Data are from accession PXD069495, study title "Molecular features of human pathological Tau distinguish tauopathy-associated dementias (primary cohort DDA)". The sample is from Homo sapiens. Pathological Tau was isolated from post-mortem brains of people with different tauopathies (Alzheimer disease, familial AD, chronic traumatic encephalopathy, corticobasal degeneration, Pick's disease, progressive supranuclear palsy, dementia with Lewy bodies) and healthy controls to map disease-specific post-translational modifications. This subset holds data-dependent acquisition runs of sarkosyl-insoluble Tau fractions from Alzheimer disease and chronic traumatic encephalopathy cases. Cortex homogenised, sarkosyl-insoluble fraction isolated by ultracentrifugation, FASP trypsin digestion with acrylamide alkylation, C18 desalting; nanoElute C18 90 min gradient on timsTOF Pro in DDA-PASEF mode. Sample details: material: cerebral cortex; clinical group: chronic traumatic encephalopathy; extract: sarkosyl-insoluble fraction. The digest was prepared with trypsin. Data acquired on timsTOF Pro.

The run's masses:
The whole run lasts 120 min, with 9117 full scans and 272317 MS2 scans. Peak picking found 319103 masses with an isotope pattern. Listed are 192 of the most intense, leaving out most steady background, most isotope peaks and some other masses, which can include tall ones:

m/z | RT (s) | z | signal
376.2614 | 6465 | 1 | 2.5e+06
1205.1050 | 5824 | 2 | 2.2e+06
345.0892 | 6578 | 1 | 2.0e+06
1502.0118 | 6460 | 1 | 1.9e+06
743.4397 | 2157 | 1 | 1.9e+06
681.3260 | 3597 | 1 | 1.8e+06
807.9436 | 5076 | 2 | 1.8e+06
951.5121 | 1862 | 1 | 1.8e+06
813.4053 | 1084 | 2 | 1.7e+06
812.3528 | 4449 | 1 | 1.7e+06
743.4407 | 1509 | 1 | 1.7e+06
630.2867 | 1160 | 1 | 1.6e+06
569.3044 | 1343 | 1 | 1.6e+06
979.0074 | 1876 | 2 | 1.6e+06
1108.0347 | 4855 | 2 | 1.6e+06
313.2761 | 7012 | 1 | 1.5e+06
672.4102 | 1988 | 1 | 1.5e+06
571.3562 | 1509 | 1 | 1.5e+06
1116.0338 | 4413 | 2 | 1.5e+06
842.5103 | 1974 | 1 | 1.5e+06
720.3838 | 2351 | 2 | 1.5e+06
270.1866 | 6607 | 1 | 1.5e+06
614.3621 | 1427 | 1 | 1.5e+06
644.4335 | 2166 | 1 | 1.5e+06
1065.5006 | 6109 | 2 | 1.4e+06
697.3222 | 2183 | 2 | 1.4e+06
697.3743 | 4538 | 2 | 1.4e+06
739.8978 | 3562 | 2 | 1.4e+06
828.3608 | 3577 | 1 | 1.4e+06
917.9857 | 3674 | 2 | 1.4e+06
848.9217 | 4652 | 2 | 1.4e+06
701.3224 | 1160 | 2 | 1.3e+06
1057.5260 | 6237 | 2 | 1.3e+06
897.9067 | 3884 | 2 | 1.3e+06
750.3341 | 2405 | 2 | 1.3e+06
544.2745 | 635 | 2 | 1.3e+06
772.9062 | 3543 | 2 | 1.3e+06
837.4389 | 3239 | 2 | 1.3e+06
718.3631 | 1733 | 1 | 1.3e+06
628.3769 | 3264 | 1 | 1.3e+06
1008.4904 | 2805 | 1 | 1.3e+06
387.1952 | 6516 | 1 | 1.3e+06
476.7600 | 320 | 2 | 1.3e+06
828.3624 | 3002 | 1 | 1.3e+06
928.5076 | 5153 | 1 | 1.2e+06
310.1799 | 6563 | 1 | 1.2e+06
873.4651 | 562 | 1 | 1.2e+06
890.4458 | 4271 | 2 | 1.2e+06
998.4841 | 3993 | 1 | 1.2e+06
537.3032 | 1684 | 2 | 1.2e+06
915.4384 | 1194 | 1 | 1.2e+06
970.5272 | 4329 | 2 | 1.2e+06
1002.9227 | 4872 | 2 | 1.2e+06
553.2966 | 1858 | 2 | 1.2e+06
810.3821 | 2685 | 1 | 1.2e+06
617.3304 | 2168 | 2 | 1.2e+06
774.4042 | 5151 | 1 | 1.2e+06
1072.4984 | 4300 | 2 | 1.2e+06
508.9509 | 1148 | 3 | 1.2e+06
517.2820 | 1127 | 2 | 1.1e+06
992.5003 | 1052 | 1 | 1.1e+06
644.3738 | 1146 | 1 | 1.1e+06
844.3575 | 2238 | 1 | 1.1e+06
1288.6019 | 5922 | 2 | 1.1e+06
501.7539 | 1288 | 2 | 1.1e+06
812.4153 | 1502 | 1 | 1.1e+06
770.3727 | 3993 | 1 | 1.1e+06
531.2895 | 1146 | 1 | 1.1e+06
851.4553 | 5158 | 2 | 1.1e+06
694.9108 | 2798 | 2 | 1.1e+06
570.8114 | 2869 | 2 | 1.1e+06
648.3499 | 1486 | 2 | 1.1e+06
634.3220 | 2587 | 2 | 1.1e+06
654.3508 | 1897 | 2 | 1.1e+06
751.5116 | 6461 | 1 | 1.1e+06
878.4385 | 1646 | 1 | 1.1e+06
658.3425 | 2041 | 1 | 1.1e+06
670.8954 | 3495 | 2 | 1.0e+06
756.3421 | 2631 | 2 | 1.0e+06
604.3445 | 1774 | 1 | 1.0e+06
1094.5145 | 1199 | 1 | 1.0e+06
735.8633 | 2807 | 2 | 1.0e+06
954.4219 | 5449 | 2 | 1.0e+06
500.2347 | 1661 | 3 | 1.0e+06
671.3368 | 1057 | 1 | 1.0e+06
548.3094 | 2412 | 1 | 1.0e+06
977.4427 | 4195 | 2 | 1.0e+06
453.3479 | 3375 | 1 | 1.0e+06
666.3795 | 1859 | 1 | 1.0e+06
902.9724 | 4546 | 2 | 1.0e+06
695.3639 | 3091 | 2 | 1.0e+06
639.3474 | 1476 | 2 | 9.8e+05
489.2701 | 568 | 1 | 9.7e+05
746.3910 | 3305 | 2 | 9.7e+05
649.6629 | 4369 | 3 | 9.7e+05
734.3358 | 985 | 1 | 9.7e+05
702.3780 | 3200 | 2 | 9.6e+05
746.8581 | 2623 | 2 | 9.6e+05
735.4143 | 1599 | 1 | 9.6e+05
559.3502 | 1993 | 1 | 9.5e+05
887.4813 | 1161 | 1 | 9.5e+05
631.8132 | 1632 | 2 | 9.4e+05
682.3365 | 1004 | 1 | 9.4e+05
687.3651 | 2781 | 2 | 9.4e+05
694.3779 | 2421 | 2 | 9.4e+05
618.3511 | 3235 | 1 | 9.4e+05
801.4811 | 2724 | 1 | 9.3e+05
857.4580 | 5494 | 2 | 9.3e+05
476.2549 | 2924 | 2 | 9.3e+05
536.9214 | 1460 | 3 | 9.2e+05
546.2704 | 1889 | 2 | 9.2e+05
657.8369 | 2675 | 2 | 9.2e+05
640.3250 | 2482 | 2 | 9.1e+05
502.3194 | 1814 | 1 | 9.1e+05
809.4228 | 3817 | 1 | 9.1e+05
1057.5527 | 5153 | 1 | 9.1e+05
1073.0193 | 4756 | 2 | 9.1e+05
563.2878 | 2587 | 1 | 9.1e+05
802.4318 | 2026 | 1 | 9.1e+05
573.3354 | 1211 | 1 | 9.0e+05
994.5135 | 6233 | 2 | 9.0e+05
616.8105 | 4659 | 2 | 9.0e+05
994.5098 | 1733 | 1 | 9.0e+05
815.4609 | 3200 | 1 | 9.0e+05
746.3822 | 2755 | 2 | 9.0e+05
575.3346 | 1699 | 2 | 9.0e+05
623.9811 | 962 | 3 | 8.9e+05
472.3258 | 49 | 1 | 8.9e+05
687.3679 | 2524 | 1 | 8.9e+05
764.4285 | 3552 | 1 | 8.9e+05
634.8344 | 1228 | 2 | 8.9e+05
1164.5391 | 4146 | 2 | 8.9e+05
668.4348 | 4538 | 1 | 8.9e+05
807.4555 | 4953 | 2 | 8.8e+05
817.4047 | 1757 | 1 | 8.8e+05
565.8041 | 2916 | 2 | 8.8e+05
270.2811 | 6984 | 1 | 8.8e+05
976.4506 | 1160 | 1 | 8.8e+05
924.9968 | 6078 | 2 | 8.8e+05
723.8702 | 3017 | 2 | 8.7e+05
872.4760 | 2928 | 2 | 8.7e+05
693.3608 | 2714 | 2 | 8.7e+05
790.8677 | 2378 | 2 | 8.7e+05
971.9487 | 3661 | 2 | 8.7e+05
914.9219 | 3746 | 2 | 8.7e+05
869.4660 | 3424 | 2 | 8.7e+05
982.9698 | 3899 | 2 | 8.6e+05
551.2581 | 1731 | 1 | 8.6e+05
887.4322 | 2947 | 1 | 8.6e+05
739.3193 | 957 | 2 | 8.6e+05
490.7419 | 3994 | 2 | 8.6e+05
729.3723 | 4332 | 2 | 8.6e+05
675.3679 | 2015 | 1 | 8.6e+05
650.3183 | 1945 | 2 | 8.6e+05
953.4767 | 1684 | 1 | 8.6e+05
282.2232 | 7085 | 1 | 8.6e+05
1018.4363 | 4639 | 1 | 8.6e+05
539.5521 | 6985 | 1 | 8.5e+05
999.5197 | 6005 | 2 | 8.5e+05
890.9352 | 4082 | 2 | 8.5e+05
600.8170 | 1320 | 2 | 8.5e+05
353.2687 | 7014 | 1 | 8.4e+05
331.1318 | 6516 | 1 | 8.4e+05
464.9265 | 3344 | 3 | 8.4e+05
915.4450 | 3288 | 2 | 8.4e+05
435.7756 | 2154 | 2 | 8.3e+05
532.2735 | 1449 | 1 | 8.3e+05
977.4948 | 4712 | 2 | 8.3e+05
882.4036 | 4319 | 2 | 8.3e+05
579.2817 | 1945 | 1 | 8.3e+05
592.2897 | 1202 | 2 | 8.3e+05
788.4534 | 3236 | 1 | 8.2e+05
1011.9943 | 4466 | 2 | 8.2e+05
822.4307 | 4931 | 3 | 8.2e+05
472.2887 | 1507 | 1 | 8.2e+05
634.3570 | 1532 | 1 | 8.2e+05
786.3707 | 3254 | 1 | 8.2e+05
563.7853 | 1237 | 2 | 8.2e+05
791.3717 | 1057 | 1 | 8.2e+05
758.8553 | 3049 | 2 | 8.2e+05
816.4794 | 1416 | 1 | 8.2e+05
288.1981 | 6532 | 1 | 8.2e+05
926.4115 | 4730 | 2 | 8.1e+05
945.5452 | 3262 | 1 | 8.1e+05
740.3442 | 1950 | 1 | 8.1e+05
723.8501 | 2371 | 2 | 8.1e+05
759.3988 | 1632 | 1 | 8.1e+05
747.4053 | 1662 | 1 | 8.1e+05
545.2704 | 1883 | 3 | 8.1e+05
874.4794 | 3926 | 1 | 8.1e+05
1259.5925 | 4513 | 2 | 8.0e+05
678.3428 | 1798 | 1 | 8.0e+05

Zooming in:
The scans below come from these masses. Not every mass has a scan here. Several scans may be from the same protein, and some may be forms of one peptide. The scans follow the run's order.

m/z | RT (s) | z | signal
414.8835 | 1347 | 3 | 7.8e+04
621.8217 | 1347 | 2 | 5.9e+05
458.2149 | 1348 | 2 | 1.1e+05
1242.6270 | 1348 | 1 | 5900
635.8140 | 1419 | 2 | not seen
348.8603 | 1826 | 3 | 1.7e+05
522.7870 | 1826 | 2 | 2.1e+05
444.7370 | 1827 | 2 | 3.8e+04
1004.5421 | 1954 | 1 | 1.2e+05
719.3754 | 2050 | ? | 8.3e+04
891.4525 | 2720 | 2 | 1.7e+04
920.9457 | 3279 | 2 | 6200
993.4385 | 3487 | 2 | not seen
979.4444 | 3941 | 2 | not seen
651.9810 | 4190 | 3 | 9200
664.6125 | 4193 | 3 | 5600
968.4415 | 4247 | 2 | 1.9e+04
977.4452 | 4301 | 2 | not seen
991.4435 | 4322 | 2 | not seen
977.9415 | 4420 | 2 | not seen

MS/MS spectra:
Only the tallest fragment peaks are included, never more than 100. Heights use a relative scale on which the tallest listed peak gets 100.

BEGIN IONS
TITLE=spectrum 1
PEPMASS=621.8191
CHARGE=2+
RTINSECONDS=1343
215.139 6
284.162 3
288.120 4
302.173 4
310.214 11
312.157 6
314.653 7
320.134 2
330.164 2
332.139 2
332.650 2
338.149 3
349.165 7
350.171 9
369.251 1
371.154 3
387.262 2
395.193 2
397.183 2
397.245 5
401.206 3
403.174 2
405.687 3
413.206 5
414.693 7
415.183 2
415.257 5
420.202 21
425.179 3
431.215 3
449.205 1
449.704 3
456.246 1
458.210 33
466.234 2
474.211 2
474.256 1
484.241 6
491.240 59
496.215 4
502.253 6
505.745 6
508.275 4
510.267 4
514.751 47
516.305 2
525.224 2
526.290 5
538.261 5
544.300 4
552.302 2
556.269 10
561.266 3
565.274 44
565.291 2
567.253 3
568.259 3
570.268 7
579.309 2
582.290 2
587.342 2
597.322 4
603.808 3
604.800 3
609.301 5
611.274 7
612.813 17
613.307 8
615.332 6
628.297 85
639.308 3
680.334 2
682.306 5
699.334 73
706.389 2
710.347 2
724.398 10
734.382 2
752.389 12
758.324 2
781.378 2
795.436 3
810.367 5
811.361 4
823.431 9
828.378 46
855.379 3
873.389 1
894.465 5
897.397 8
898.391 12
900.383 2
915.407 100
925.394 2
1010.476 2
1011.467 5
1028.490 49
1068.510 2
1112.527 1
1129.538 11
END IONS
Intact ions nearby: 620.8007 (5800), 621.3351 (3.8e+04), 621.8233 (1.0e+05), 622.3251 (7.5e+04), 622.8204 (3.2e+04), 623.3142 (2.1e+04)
Sequence: LTLSEAHAAC[Propionamide]R
Confidence: very high, 99%
From: Hyaluronan and proteoglycan link protein 2 (HAPLN2, Q9GZV7)
Explained peaks: 215.139 (b2); 284.162 (int(TLS-H2O)); 288.120 (int(SEA)); 302.173 (int(TLS)); 310.214 (b3-H2O); 312.157 (int(LSE-H2O)); 314.653 (y5^2+); 320.134 (int(EAH-H2O)); 330.164 (int(LSE)); 332.139 (y2-NH3); 338.149 (int(EAH)); 349.165 (y2); 350.171 (y6^2+); 387.262 (a4); 397.245 (b4-H2O); 401.206 (int(LSEA)); 403.174 (y3-NH3); 405.687 (y7-H2O^2+); 414.693 (y7^2+); 415.257 (b4); 420.202 (y3); 425.179 (int(SEAH)); 431.215 (int(TLSE)); 449.205 (y8-H2O^2+); 458.210 (y8^2+); 474.211 (y4-NH3); 491.240 (y4); 505.745 (y9-H2O^2+); 514.751 (y9^2+); 516.305 (a5); 526.290 (b5-H2O); 544.300 (b5); 556.269 (y10-H2O^2+); 565.274 (y10^2+); 587.342 (a6); 597.322 (b6-H2O); 611.274 (y5-NH3); 612.813 (precursor-H2O^2+); 613.307 (precursor-NH3^2+); 615.332 (b6); 628.297 (y5); 682.306 (y6-NH3); 699.334 (y6); 724.398 (a7); 734.382 (b7-H2O); 752.389 (b7); 795.436 (a8); 810.367 (y7-H2O); 811.361 (y7-NH3); 823.431 (b8); 828.378 (y7); 894.465 (b9); 897.397 (y8-H2O); 898.391 (y8-NH3); 915.407 (y8); 1010.476 (y9-H2O); 1011.467 (y9-NH3); 1028.490 (y9); 1068.510 (b10); 1112.527 (y10-NH3); 1129.538 (y10)

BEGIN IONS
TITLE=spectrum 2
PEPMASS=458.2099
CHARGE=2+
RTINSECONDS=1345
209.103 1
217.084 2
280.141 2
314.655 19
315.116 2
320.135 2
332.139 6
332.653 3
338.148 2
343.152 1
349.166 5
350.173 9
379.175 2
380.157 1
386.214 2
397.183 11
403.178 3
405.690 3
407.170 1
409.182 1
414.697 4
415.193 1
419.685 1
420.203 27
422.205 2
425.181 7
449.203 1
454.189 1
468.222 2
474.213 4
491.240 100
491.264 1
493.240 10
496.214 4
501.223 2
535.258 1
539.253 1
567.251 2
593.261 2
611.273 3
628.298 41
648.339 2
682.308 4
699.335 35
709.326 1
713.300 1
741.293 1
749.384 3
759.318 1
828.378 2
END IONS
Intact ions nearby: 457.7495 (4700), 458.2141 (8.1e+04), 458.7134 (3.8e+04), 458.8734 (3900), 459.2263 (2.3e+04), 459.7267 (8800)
Relative to scan 1, the neutral mass is about 327.22 Da lighter. The two peak together, so the shorter may have broken off the longer in the ion source. The peaks in common include that scan's y3, y4, y5, y5^2+, y6, y6^2+, y7 and y7^2+. Moved by the same mass: that scan's b5 to 217.084 (b2 here), b7 to 425.181 (b4 here), b8 to 496.214 (b5 here), b9 to 567.251 (b6 here), b10 to 741.293 (b7 here).
Sequence: SEAHAAC[Propionamide]R
Confidence: very high, 99%
From: Hyaluronan and proteoglycan link protein 2 (HAPLN2, Q9GZV7)
Explained peaks: 209.103 (int(AH)); 217.084 (b2); 280.141 (int(AHA)); 314.655 (y5^2+); 320.135 (int(EAH-H2O)); 332.139 (y2-NH3); 338.148 (int(EAH)); 349.166 (y2); 350.173 (y6^2+); 397.183 (a4); 403.178 (y3-NH3); 405.690 (y7-H2O^2+); 407.170 (b4-H2O); 409.182 (int(EAHA)); 414.697 (y7^2+); 420.203 (y3); 425.181 (b4); 449.203 (precursor-H2O^2+); 454.189 (int(HAAC[Propionamide])); 468.222 (a5); 474.213 (y4-NH3); 491.240 (y4); 496.214 (b5); 567.251 (b6); 611.273 (y5-NH3); 628.298 (y5); 682.308 (y6-NH3); 699.335 (y6); 713.300 (a7); 741.293 (b7); 828.378 (y7)

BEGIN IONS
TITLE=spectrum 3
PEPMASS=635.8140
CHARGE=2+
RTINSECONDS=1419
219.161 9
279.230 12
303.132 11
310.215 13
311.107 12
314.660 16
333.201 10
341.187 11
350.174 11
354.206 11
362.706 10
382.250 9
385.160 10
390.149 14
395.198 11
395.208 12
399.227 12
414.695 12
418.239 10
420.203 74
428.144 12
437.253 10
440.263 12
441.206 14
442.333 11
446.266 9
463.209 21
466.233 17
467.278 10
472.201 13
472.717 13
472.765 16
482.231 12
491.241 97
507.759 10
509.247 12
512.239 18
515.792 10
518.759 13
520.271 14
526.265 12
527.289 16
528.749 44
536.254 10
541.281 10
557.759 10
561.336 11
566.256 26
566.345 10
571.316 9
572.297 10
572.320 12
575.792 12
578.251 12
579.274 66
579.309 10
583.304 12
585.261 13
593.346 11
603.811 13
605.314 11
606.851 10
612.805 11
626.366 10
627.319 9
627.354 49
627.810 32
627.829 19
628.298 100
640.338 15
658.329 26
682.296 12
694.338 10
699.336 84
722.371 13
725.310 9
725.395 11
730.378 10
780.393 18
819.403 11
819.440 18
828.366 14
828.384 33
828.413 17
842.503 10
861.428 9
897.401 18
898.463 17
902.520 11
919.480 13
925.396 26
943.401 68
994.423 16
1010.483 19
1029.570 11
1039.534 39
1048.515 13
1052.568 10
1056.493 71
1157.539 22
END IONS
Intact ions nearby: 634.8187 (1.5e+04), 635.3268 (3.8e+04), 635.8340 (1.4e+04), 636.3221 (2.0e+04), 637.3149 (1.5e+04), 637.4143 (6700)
Relative to scan 1, this peptide measures about 27.99 Da heavier. Shared peaks include scan 1's y3, y4, y5, y6, y6^2+, y7 and y7^2+. Moved by the same mass, divided by the ion's charge: that scan's b5 to 572.297, b7 to 780.393, y8 to 943.401, y8^2+ to 472.201, y9 to 1056.493.
Sequence: LTLS[Formyl]EAHAAC[Propionamide]R
Confidence: high, 90%
From: Hyaluronan and proteoglycan link protein 2 (HAPLN2, Q9GZV7)
Explained peaks: 310.215 (b3-H2O); 350.174 (y6^2+); 414.695 (y7^2+); 420.203 (y3); 472.201 (y8^2+); 491.241 (y4); 528.749 (y9^2+); 572.297 (b5); 579.274 (y10^2+); 628.298 (y5); 699.336 (y6); 780.393 (b7); 828.384 (y7); 925.396 (y8-H2O); 943.401 (y8); 1056.493 (y9); 1157.539 (y10)

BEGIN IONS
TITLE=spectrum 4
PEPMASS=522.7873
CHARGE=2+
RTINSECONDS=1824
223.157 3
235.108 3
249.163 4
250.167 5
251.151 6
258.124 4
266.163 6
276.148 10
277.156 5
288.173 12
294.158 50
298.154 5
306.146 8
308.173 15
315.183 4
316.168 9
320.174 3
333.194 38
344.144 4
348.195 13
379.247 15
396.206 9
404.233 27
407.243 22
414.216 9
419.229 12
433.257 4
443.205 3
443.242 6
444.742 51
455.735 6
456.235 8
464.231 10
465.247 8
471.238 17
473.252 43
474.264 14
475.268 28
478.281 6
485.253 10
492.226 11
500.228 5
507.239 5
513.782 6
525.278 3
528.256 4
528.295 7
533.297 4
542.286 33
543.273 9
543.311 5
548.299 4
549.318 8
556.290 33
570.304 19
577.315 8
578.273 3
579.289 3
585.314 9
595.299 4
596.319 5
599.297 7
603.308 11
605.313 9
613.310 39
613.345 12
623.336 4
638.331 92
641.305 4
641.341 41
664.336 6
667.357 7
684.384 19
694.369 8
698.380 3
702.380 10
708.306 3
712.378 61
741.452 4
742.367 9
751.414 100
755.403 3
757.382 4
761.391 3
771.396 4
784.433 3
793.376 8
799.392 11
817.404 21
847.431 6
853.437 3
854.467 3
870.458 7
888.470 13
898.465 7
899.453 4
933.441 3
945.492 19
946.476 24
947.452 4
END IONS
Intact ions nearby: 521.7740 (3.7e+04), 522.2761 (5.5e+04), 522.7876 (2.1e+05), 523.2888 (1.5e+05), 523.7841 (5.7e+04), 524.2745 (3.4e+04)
Sequence: VGHLYAAWK
Confidence: very high, 99%
From: Hyaluronan and proteoglycan link protein 2 (HAPLN2, Q9GZV7)
Explained peaks: 223.157 (int(HL-CO)); 235.108 (int(YA)); 249.163 (int(LY-CO)); 251.151 (int(HL)); 258.124 (int(AW)); 266.163 (a3); 276.148 (b3-H2O); 277.156 (int(LY)); 294.158 (b3); 306.146 (int(YAA)); 308.173 (int(GHL)); 315.183 (y2-H2O); 316.168 (y2-NH3); 333.194 (y2); 348.195 (int(LYA)); 379.247 (a4); 404.233 (y3); 407.243 (b4); 414.216 (int(HLY)); 419.229 (int(LYAA)); 444.742 (y7^2+); 471.238 (int(GHLY)); 473.252 (y8^2+); 475.268 (y4); 485.253 (int(HLYA)); 492.226 (int(YAAW)); 513.782 (precursor-H2O^2+); 570.304 (b5); 613.345 (a6); 623.336 (b6-H2O); 638.331 (y5); 641.341 (b6); 684.384 (a7); 694.369 (b7-H2O); 712.378 (b7); 751.414 (y6); 870.458 (a8); 888.470 (y7); 898.465 (b8); 945.492 (y8)

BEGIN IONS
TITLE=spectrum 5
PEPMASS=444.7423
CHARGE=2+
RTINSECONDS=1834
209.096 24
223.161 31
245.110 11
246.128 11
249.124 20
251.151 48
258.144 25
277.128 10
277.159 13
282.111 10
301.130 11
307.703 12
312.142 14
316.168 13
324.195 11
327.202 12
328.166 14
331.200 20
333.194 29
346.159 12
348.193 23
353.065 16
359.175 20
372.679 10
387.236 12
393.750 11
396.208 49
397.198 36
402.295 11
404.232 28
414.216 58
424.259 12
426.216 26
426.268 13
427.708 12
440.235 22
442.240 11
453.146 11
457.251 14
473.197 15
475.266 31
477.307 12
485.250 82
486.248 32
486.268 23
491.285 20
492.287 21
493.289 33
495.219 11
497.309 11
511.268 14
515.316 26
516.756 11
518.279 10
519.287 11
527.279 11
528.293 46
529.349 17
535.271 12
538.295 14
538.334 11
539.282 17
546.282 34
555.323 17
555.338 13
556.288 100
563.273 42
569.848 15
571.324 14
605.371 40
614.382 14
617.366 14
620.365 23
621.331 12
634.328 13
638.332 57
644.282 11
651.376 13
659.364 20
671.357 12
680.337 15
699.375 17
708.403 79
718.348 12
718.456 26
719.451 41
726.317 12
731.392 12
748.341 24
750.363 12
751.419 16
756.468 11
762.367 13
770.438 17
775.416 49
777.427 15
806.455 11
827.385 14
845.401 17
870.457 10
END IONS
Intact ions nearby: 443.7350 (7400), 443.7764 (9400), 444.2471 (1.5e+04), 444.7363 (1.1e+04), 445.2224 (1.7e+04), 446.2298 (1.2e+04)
Compared with scan 4, this peptide measures about 156.09 Da lighter. The peaks in common include scan 4's y2, y3, y4, y5 and y6. Shifted by that mass: scan 4's b4 to 251.151 (b2 here), b5 to 414.216 (b3 here), b6 to 485.250 (b4 here), b7 to 556.288 (b5 here).
Sequence: HLYAAWK
Confidence: high, 95%
From: Hyaluronan and proteoglycan link protein 2 (HAPLN2, Q9GZV7)
Explained peaks: 251.151 (b2); 316.168 (y2-NH3); 333.194 (y2); 348.193 (int(LYA)); 396.208 (b3-H2O); 404.232 (y3); 414.216 (b3); 475.266 (y4); 485.250 (b4); 528.293 (a5); 556.288 (b5); 638.332 (y5); 751.419 (y6)

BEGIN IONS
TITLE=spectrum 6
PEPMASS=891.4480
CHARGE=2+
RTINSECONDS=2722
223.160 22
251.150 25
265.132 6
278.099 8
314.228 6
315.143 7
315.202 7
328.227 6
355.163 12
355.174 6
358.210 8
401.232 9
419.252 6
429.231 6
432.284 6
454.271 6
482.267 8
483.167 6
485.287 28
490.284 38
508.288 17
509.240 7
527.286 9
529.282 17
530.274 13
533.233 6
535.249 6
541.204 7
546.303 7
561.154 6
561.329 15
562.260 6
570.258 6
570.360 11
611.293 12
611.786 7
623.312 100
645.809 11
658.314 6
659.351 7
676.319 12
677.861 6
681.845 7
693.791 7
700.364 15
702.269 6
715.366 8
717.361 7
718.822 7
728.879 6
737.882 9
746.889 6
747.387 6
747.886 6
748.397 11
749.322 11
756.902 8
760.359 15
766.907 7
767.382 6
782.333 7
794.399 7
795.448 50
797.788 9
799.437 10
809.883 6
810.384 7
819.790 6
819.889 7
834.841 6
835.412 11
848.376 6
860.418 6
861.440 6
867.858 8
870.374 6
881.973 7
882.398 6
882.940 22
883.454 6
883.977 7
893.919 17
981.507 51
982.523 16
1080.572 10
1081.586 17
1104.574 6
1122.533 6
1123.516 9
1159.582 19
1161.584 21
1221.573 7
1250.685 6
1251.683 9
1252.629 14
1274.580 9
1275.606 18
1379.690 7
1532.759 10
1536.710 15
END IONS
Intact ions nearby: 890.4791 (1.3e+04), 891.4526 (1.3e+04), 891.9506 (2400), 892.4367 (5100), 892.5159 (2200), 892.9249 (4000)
Sequence: HIGSIDPNC[Propionamide]NVSEVVK
Confidence: high, 90%
From: [Pyruvate dehydrogenase (acetyl-transferring)] kinase isozyme 2, mitochondrial (PDK2, Q15119)
Explained peaks: 223.160 (a2); 251.150 (b2); 328.227 (y3-NH3); 490.284 (b5-H2O); 508.288 (b5); 561.329 (y5); 611.293 (b11^2+); 623.312 (b6); 645.809 (b12-H2O^2+); 760.359 (b14-NH3^2+); 809.883 (b15-NH3^2+); 810.384 (b15-NH3^2+ 13C); 882.940 (precursor-NH3^2+); 1159.582 (y10); 1221.573 (b11); 1274.580 (y11); 1536.710 (b14)
Likely interfering peptide: C[Propionamide]IIQM[Oxidation]SGSTTTIVNPK (2+, m/z 890.45): 358.210 (y3); 529.282 (b4); 570.360 (y5); 676.319 (b5); 1379.690 (y13)

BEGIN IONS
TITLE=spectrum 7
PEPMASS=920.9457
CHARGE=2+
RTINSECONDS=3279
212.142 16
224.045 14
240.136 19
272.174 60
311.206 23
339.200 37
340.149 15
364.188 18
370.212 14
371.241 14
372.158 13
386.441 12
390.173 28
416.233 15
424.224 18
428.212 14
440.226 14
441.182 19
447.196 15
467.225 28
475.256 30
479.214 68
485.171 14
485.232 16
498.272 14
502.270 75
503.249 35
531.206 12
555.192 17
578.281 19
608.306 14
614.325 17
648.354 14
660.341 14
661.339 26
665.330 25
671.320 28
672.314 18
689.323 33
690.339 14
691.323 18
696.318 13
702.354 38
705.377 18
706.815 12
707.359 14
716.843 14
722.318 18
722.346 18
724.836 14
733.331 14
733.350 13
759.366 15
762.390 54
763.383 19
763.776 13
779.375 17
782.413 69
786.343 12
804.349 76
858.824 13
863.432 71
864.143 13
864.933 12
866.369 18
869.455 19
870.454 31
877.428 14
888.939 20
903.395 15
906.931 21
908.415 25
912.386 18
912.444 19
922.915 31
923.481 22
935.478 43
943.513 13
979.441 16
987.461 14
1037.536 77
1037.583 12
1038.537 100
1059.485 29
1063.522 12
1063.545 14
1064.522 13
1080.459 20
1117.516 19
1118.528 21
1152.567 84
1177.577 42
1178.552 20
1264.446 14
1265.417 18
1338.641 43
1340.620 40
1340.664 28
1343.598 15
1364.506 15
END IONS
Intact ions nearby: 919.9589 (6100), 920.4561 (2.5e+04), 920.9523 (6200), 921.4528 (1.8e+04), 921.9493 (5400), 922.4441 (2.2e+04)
Sequence: SGASSLWDPASPAPTSGPR
Confidence: very high, 99%
From: Isoform 1 of PHD finger protein 1 (PHF1, O43189-2) (or a close relative)
Explained peaks: 272.174 (y2); 372.158 (b5-H2O); 485.232 (b6-H2O); 503.249 (b6); 614.325 (y6); 671.320 (b7-H2O); 689.323 (b7); 782.413 (y8); 786.343 (b8-H2O); 804.349 (b8); 869.455 (y9); 877.428 (y18^2+); 912.444 (precursor-NH3^2+); 1037.536 (y11); 1059.485 (b11); 1152.567 (y12); 1338.641 (y13)

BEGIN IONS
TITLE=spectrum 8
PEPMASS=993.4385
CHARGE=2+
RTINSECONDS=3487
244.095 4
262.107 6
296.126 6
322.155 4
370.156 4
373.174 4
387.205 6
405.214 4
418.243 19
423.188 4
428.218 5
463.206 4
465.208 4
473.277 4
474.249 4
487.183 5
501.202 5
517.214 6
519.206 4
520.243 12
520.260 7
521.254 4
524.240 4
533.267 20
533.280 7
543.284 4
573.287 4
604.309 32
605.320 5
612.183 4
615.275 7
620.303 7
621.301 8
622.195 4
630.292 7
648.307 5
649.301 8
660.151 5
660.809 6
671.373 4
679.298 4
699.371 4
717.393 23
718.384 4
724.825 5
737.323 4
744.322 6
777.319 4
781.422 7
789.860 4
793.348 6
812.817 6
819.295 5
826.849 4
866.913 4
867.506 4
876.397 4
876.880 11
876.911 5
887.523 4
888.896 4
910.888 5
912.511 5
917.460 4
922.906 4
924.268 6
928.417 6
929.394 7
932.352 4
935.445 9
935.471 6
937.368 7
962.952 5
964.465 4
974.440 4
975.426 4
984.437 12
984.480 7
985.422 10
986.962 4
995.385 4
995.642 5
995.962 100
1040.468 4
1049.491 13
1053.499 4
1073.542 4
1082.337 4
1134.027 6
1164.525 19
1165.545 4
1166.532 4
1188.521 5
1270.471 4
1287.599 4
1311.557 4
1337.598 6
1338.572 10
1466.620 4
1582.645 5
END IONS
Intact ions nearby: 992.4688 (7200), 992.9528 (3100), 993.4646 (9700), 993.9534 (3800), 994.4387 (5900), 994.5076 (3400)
Sequence: FSGLDQC[Propionamide]DGGW[Dioxidation]LADGSVR
Confidence: high, 90%
From: Hyaluronan and proteoglycan link protein 2 (HAPLN2, Q9GZV7)
Explained peaks: 244.095 (int(ADG)); 373.174 (int(SGLD)); 387.205 (b4-H2O); 405.214 (b4); 418.243 (y4); 520.243 (b5); 533.267 (y5); 604.309 (y6); 620.303 (a6); 630.292 (b6-H2O); 648.307 (b6); 699.371 (y7-H2O); 717.393 (y7); 724.825 (y13-H2O^2+); 876.397 (y16^2+); 910.888 (y17-H2O^2+); 917.460 (y8-H2O); 935.445 (y8); 937.368 (b8); 984.437 (precursor-H2O^2+); 1049.491 (y10); 1164.525 (y11); 1338.572 (y12); 1466.620 (y13)

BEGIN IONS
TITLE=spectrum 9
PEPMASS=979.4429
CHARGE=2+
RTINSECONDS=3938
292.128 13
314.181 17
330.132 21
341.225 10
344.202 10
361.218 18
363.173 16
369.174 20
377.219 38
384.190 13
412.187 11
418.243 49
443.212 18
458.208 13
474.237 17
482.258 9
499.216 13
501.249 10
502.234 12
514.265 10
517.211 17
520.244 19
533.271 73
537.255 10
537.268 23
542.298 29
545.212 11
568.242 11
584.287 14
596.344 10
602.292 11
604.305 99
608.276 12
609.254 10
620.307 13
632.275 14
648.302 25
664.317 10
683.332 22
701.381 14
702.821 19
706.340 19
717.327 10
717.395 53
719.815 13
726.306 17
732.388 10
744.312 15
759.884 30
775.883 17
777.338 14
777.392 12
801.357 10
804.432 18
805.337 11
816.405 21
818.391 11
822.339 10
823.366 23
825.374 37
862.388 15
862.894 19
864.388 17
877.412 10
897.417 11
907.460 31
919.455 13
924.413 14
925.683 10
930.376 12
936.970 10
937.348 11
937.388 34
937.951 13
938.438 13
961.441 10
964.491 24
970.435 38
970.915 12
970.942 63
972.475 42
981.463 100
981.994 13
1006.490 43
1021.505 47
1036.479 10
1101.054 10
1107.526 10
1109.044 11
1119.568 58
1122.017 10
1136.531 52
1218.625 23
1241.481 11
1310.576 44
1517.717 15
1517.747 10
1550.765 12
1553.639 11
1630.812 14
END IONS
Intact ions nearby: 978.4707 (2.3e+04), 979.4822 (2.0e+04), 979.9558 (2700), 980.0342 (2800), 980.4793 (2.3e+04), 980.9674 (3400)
Against scan 8, this peptide measures about 27.99 Da lighter. Shared peaks include that scan's b5, b6, b8, y4, y5, y6 and y7. Shifted by that mass, divided by the ion's charge: that scan's y8 to 907.460, y10 to 1021.505, y11 to 1136.531, y12 to 1310.576, y16^2+ to 862.388.
Sequence: FSGLDQC[Propionamide]DGGW[Trp->Kynurenin]LADGSVR
Confidence: high, 90%
From: Hyaluronan and proteoglycan link protein 2 (HAPLN2, Q9GZV7)
Explained peaks: 292.128 (b3); 361.218 (y3); 418.243 (y4); 474.237 (y9-NH3^2+); 502.234 (b5-H2O); 520.244 (b5); 533.271 (y5); 604.305 (y6); 620.307 (a6); 648.302 (b6); 717.395 (y7); 719.815 (y13^2+); 777.338 (y14^2+); 822.339 (b7); 825.374 (y15-NH3^2+); 862.388 (y16^2+); 862.894 (y16^2+ 13C); 907.460 (y8); 937.388 (b8); 964.491 (y9); 970.435 (precursor-H2O^2+); 970.915 (precursor-NH3^2+); 970.942 (precursor-H2O^2+ 13C); 1021.505 (y10); 1136.531 (y11); 1241.481 (b11); 1310.576 (y12); 1553.639 (y14)

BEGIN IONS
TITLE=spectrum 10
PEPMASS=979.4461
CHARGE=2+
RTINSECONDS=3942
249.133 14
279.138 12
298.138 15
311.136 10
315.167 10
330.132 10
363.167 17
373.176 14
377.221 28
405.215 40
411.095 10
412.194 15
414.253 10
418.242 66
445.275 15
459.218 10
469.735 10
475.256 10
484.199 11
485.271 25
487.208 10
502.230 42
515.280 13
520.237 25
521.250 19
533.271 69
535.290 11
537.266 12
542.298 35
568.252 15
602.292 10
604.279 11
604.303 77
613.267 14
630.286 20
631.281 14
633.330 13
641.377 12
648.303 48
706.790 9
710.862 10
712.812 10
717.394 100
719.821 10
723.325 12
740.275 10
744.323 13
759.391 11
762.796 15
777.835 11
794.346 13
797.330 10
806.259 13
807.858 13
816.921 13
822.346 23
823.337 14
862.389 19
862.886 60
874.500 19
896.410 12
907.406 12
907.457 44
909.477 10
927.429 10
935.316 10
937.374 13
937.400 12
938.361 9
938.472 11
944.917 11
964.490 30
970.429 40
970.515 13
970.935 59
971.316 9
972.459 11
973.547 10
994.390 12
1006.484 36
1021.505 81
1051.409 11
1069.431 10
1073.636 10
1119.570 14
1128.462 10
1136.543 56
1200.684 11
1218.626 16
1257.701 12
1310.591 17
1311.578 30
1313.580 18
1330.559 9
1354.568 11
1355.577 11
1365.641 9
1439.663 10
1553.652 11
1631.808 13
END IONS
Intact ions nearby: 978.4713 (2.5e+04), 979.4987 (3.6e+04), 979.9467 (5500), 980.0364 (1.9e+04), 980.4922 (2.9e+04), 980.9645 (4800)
Same precursor as scan 9 and at about the same time. Shared peaks include that scan's y8, y9, y10, y11, y12, y13^2+, y14 and y16^2+.
Sequence: FSGLDQC[Propionamide]DGGW[Trp->Kynurenin]LADGSVR
Confidence: high, 90%
From: Hyaluronan and proteoglycan link protein 2 (HAPLN2, Q9GZV7)
Explained peaks: 377.221 (a4); 405.215 (b4); 418.242 (y4); 502.230 (b5-H2O); 520.237 (b5); 533.271 (y5); 604.303 (y6); 630.286 (b6-H2O); 631.281 (b6-NH3); 648.303 (b6); 717.394 (y7); 719.821 (y13^2+); 794.346 (a7); 822.346 (b7); 862.389 (y16^2+); 907.457 (y8); 937.374 (b8); 964.490 (y9); 970.429 (precursor-H2O^2+); 970.935 (precursor-NH3^2+); 994.390 (b9); 1021.505 (y10); 1051.409 (b10); 1136.543 (y11); 1310.591 (y12); 1354.568 (b12); 1355.577 (b12 13C); 1553.652 (y14)

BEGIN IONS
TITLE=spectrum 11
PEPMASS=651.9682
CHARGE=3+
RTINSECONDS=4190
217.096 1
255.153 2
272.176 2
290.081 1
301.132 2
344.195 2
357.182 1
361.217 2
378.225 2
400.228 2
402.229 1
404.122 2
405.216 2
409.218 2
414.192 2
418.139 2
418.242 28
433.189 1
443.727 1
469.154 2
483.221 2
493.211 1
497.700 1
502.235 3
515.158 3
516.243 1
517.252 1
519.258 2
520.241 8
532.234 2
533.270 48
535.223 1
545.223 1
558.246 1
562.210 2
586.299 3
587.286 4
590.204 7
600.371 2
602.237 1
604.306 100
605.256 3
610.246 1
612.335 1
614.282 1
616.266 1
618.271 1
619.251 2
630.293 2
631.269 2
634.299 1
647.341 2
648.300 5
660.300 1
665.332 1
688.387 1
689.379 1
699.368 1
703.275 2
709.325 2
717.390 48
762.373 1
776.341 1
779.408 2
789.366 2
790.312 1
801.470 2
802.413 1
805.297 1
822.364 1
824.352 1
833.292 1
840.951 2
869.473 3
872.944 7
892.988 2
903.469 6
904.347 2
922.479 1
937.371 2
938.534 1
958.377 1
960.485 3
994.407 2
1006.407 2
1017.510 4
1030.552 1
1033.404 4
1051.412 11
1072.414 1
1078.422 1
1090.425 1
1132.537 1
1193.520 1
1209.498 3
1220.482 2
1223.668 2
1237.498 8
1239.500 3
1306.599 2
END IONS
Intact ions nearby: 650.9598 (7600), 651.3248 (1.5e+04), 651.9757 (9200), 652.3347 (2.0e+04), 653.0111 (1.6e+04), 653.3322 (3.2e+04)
Relative to scan 9, this peptide measures about 3.99 Da lighter. Recurring here: that scan's b5, b6, b8, y3, y4, y5, y6 and y7. Moved by the same mass: scan 9's b11 to 1237.498, y8 to 903.469, y9 to 960.485, y10 to 1017.510, y11 to 1132.537.
Sequence: FSGLDQC[Propionamide]DGGWLADGSVR
Confidence: very high, 99%
From: Hyaluronan and proteoglycan link protein 2 (HAPLN2, Q9GZV7)
Explained peaks: 217.096 (b2-H2O); 290.081 (int(C[Propionamide]D)); 301.132 (int(GGW)); 344.195 (y3-NH3); 361.217 (y3); 400.228 (y4-H2O); 404.122 (int(C[Propionamide]DGG)); 405.216 (b4); 418.139 (int(DQC[Propionamide])); 418.242 (y4); 443.727 (y8-NH3^2+); 502.235 (b5-H2O); 516.243 (y5-NH3); 520.241 (b5); 533.270 (y5); 586.299 (y6-H2O); 587.286 (y6-NH3); 604.306 (y6); 630.293 (b6-H2O); 631.269 (b6-NH3); 648.300 (b6); 717.390 (y7); 903.469 (y8); 937.371 (b8); 960.485 (y9); 994.407 (b9); 1017.510 (y10); 1033.404 (b10-H2O); 1051.412 (b10); 1132.537 (y11); 1209.498 (a11); 1220.482 (b11-NH3); 1237.498 (b11); 1306.599 (y12)

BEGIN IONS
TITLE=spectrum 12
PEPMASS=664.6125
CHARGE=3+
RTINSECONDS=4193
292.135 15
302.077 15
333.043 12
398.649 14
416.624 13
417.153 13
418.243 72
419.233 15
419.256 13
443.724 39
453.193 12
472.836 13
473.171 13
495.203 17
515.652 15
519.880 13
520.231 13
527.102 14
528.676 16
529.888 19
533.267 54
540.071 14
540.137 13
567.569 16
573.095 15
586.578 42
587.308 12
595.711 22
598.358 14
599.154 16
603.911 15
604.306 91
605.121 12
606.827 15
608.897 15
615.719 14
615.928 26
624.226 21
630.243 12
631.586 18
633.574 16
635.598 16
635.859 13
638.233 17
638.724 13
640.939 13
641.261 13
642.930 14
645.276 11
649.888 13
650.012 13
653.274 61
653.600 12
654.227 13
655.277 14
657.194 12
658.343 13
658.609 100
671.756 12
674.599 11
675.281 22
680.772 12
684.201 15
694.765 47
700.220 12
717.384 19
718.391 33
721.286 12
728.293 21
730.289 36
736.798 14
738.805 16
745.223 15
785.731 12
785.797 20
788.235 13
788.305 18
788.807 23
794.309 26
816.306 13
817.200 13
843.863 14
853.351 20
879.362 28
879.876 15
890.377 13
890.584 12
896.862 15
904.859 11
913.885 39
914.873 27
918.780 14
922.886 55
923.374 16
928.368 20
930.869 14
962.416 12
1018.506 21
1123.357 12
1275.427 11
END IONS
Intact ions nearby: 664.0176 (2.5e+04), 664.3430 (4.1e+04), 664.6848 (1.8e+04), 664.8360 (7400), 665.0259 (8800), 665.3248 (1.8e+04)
Sequence: FSGLDQC[Propionamide]DGGWLADGSVR with a calcium ion in place of two protons (+37.947 Da); the site is not settled
Confidence: low, 40%
From: Hyaluronan and proteoglycan link protein 2 (HAPLN2, Q9GZV7), if the peptide is right
Explained peaks: 418.243 (y4); 443.724 (y8-NH3^2+); 520.231 (b5); 533.267 (y5); 567.569 (y15^3+); 586.578 (y16^3+); 604.306 (y6); 658.609 (precursor-H2O^3+); 717.384 (y7); 728.293 (y13-NH3^2+); 736.798 (y13^2+); 785.797 (y14-NH3^2+); 794.309 (y14^2+); 879.362 (y16^2+); 913.885 (y17-H2O^2+); 922.886 (y17^2+); 1275.427 (b11)

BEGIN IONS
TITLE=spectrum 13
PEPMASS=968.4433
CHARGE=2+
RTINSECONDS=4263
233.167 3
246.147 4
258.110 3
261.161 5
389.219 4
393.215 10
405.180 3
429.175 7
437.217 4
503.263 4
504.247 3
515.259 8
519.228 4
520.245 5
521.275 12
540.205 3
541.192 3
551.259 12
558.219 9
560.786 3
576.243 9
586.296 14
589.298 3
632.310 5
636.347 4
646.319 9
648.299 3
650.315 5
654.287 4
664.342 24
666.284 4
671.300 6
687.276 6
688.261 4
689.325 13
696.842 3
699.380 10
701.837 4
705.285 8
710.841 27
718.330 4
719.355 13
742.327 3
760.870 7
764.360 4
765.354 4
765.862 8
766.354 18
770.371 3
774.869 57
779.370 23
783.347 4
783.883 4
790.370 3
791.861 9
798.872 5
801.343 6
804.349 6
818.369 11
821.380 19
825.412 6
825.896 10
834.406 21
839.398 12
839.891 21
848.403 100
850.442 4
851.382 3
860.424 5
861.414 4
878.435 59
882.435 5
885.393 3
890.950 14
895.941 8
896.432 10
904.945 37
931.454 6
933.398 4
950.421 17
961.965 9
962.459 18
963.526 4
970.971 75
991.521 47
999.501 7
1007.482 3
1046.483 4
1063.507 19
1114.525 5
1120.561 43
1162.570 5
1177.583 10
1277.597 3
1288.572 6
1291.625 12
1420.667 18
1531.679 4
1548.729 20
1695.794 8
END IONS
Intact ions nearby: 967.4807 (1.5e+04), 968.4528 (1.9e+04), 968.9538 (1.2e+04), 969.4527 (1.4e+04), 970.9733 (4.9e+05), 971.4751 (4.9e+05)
Sequence: FSGLDQC[Propionamide]DGGWLADGS[Dehydrated]VR
Confidence: very low, 20%
Could also be: FSGLDQC[Propionamide]DGGWLAD[Dehydrated]GSVR [very low, 20%]
The doubt is over which residue is modified.
From: Hyaluronan and proteoglycan link protein 2 (HAPLN2, Q9GZV7), if the peptide is right
Explained peaks under the best match: 515.259 (y5); 520.245 (b5); 586.296 (y6); 648.299 (b6); 699.380 (y7); 804.349 (b7-H2O); 851.382 (y16^2+); 999.501 (y10); 1114.525 (y11); 1288.572 (y12); 1531.679 (y14)

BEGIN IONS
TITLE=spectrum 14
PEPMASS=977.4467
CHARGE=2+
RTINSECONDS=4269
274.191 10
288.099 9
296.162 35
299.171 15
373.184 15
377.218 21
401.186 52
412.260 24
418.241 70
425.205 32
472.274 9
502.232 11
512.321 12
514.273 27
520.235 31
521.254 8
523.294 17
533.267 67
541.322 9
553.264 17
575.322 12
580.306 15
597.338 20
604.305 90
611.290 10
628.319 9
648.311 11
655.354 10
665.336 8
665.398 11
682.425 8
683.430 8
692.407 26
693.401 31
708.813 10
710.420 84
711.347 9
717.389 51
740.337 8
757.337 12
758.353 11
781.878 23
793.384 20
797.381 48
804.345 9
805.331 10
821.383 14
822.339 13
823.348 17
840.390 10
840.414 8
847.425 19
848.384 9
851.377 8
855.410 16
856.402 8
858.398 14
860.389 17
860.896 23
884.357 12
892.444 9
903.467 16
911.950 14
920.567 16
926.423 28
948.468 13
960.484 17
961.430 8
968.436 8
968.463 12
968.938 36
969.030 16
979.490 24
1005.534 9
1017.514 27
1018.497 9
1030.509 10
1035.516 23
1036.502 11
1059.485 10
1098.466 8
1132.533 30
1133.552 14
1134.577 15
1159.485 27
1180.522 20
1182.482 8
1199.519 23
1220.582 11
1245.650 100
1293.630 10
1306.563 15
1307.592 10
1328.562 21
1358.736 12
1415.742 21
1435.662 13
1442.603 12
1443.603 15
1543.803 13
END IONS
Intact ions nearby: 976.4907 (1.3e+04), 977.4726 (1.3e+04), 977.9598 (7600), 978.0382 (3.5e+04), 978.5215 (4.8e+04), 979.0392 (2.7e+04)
Same neutral mass as scan 11, in a different charge state. Recurring here: scan 11's y4, y5, y6, y7, y8, y9, y10 and y11.
Sequence: FSGLDQC[Propionamide]DGGWLADGSVR
Confidence: very high, 99%
From: Hyaluronan and proteoglycan link protein 2 (HAPLN2, Q9GZV7)
Explained peaks: 274.191 (y2); 418.241 (y4); 502.232 (b5-H2O); 520.235 (b5); 533.267 (y5); 604.305 (y6); 648.311 (b6); 708.813 (y13-H2O^2+); 717.389 (y7); 804.345 (b7-H2O); 805.331 (b7-NH3); 822.339 (b7); 851.377 (y16-H2O^2+); 860.389 (y16^2+); 860.896 (y16^2+ 13C); 903.467 (y8); 960.484 (y9); 968.436 (precursor-H2O^2+); 968.938 (precursor-NH3^2+); 1017.514 (y10); 1132.533 (y11); 1306.563 (y12)
Likely interfering peptide: QAVLGAGLPISTPC[Propionamide]TTINK (2+, m/z 978.04): 299.171 (b3); 597.338 (b7); 710.420 (b8); 1035.516 (y9); 1245.650 (y11); 1358.736 (y12); 1543.803 (y15)

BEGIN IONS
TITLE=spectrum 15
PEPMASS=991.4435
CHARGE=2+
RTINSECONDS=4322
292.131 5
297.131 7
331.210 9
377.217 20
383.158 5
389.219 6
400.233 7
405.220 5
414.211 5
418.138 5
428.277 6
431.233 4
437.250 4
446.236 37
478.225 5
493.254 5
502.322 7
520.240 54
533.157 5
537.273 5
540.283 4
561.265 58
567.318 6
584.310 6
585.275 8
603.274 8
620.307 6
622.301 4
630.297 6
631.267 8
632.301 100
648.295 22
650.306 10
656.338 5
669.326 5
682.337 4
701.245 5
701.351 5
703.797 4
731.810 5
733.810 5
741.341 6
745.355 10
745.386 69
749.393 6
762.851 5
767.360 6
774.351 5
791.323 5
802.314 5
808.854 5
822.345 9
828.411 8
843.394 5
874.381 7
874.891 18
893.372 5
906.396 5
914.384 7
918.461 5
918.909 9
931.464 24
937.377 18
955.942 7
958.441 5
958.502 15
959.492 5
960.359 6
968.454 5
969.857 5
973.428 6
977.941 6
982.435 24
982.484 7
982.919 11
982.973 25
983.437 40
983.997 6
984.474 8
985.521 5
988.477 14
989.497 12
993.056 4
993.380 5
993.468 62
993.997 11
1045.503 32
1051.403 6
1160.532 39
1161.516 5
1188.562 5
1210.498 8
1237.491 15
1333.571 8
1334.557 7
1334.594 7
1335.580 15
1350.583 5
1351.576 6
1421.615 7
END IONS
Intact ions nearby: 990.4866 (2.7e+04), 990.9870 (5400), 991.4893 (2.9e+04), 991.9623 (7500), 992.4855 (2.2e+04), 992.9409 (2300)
Relative to scan 11, the neutral mass is about 27.99 Da heavier. Recurring here: that scan's b4, b5, b6, b8, b10 and b11. Moved by the same mass: scan 11's y4 to 446.236, y5 to 561.265, y6 to 632.301, y7 to 745.386, y8 to 931.464.
Sequence: FSGLDQC[Propionamide]DGGWLADGS[Formyl]VR
Confidence: high, 85%
From: Hyaluronan and proteoglycan link protein 2 (HAPLN2, Q9GZV7)
Explained peaks: 292.131 (b3); 377.217 (a4); 389.219 (y3); 405.220 (b4); 414.211 (int(GGWL)); 418.138 (int(DQC[Propionamide])); 446.236 (y4); 520.240 (b5); 561.265 (y5); 620.307 (a6); 630.297 (b6-H2O); 631.267 (b6-NH3); 632.301 (y6); 648.295 (b6); 731.810 (y13^2+); 745.386 (y7); 822.345 (b7); 874.381 (y16^2+); 931.464 (y8); 937.377 (b8); 982.435 (precursor-H2O^2+); 982.919 (precursor-NH3^2+); 988.477 (y9); 1045.503 (y10); 1051.403 (b10); 1160.532 (y11); 1237.491 (b11); 1333.571 (b12-NH3); 1334.594 (y12); 1350.583 (b12); 1351.576 (b12 13C); 1421.615 (b13)

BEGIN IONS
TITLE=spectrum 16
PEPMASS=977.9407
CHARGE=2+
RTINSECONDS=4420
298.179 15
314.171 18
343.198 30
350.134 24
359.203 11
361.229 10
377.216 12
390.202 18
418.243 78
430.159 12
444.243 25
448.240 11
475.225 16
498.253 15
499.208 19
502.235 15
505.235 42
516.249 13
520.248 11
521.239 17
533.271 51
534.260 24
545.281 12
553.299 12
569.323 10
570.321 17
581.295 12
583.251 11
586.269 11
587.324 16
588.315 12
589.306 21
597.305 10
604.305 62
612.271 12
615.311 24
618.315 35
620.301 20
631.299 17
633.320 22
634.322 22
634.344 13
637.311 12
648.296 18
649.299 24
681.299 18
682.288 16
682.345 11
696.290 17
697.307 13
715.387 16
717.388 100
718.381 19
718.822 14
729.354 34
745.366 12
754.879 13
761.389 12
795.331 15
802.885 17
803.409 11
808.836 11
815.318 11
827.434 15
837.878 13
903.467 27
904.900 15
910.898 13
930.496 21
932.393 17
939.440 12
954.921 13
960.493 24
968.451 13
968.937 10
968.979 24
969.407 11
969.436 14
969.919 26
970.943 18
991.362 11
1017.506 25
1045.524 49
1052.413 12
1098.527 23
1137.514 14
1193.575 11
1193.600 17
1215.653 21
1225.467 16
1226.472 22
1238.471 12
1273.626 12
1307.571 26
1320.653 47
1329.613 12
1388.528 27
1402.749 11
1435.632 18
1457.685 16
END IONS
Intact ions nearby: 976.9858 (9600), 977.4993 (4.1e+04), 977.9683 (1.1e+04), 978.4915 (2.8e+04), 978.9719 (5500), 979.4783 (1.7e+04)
Sequence: FSGLDQ[Deamidated]C[Propionamide]DGGWLADGSVR
Confidence: very low, 30%
Could also be: FSGLDQC[Propionamide]DGGWLADGSVR isolated at M+1 [very low, 5%]
Deamidation and a 13C precursor both add about 1 Da.
From: Hyaluronan and proteoglycan link protein 2 (HAPLN2, Q9GZV7), if the peptide is right
Explained peaks under the best match: 418.243 (y4); 502.235 (b5-H2O); 516.249 (y5-NH3); 520.248 (b5); 533.271 (y5); 604.305 (y6); 717.388 (y7); 903.467 (y8); 960.493 (y9); 968.937 (precursor-H2O^2+); 969.407 (precursor-NH3^2+); 969.436 (precursor-H2O^2+ 13C); 1017.506 (y10); 1052.413 (b10); 1238.471 (b11); 1435.632 (y13)

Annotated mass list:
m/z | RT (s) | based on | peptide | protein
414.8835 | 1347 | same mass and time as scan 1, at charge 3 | LTLSEAHAAC[Propionamide]R | HAPLN2
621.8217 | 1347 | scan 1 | LTLSEAHAAC[Propionamide]R | HAPLN2
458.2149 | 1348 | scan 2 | SEAHAAC[Propionamide]R | HAPLN2
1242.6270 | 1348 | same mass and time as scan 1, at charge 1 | LTLSEAHAAC[Propionamide]R | HAPLN2
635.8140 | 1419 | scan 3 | LTLS[Formyl]EAHAAC[Propionamide]R | HAPLN2
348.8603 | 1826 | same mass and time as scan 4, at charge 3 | VGHLYAAWK | HAPLN2
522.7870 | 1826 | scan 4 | VGHLYAAWK | HAPLN2
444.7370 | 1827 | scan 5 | HLYAAWK | HAPLN2
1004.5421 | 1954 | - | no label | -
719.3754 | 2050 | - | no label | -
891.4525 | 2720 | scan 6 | HIGSIDPNC[Propionamide]NVSEVVK | PDK2
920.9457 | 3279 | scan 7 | SGASSLWDPASPAPTSGPR | PHF1 (or a close relative)
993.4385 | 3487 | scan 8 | FSGLDQC[Propionamide]DGGW[Dioxidation]LADGSVR | HAPLN2
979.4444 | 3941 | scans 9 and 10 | FSGLDQC[Propionamide]DGGW[Trp->Kynurenin]LADGSVR | HAPLN2
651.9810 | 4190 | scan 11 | FSGLDQC[Propionamide]DGGWLADGSVR | HAPLN2
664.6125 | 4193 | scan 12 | FSGLDQC[Propionamide]DGGWLADGSVR and a calcium ion in place of two protons (+37.947 Da), position not fixed by the fragments (only a guess) | HAPLN2, if the peptide is right
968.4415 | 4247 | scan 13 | FSGLDQC[Propionamide]DGGWLADGS[Dehydrated]VR (only a guess) | HAPLN2, if the peptide is right
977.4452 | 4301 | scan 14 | FSGLDQC[Propionamide]DGGWLADGSVR | HAPLN2
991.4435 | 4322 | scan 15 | FSGLDQC[Propionamide]DGGWLADGS[Formyl]VR | HAPLN2
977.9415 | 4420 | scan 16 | FSGLDQ[Deamidated]C[Propionamide]DGGWLADGSVR (only a guess) | HAPLN2, if the peptide is right

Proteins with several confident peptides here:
- Scans 1, 2, 3, 4, 5, 8, 9, 10, 11, 14 and 15: 5 peptides of Hyaluronan and proteoglycan link protein 2 (HAPLN2, Q9GZV7). These scans cover residues 256-266 and 275-301 of its 340 residues. Scans 12, 13 and 16 may belong here too.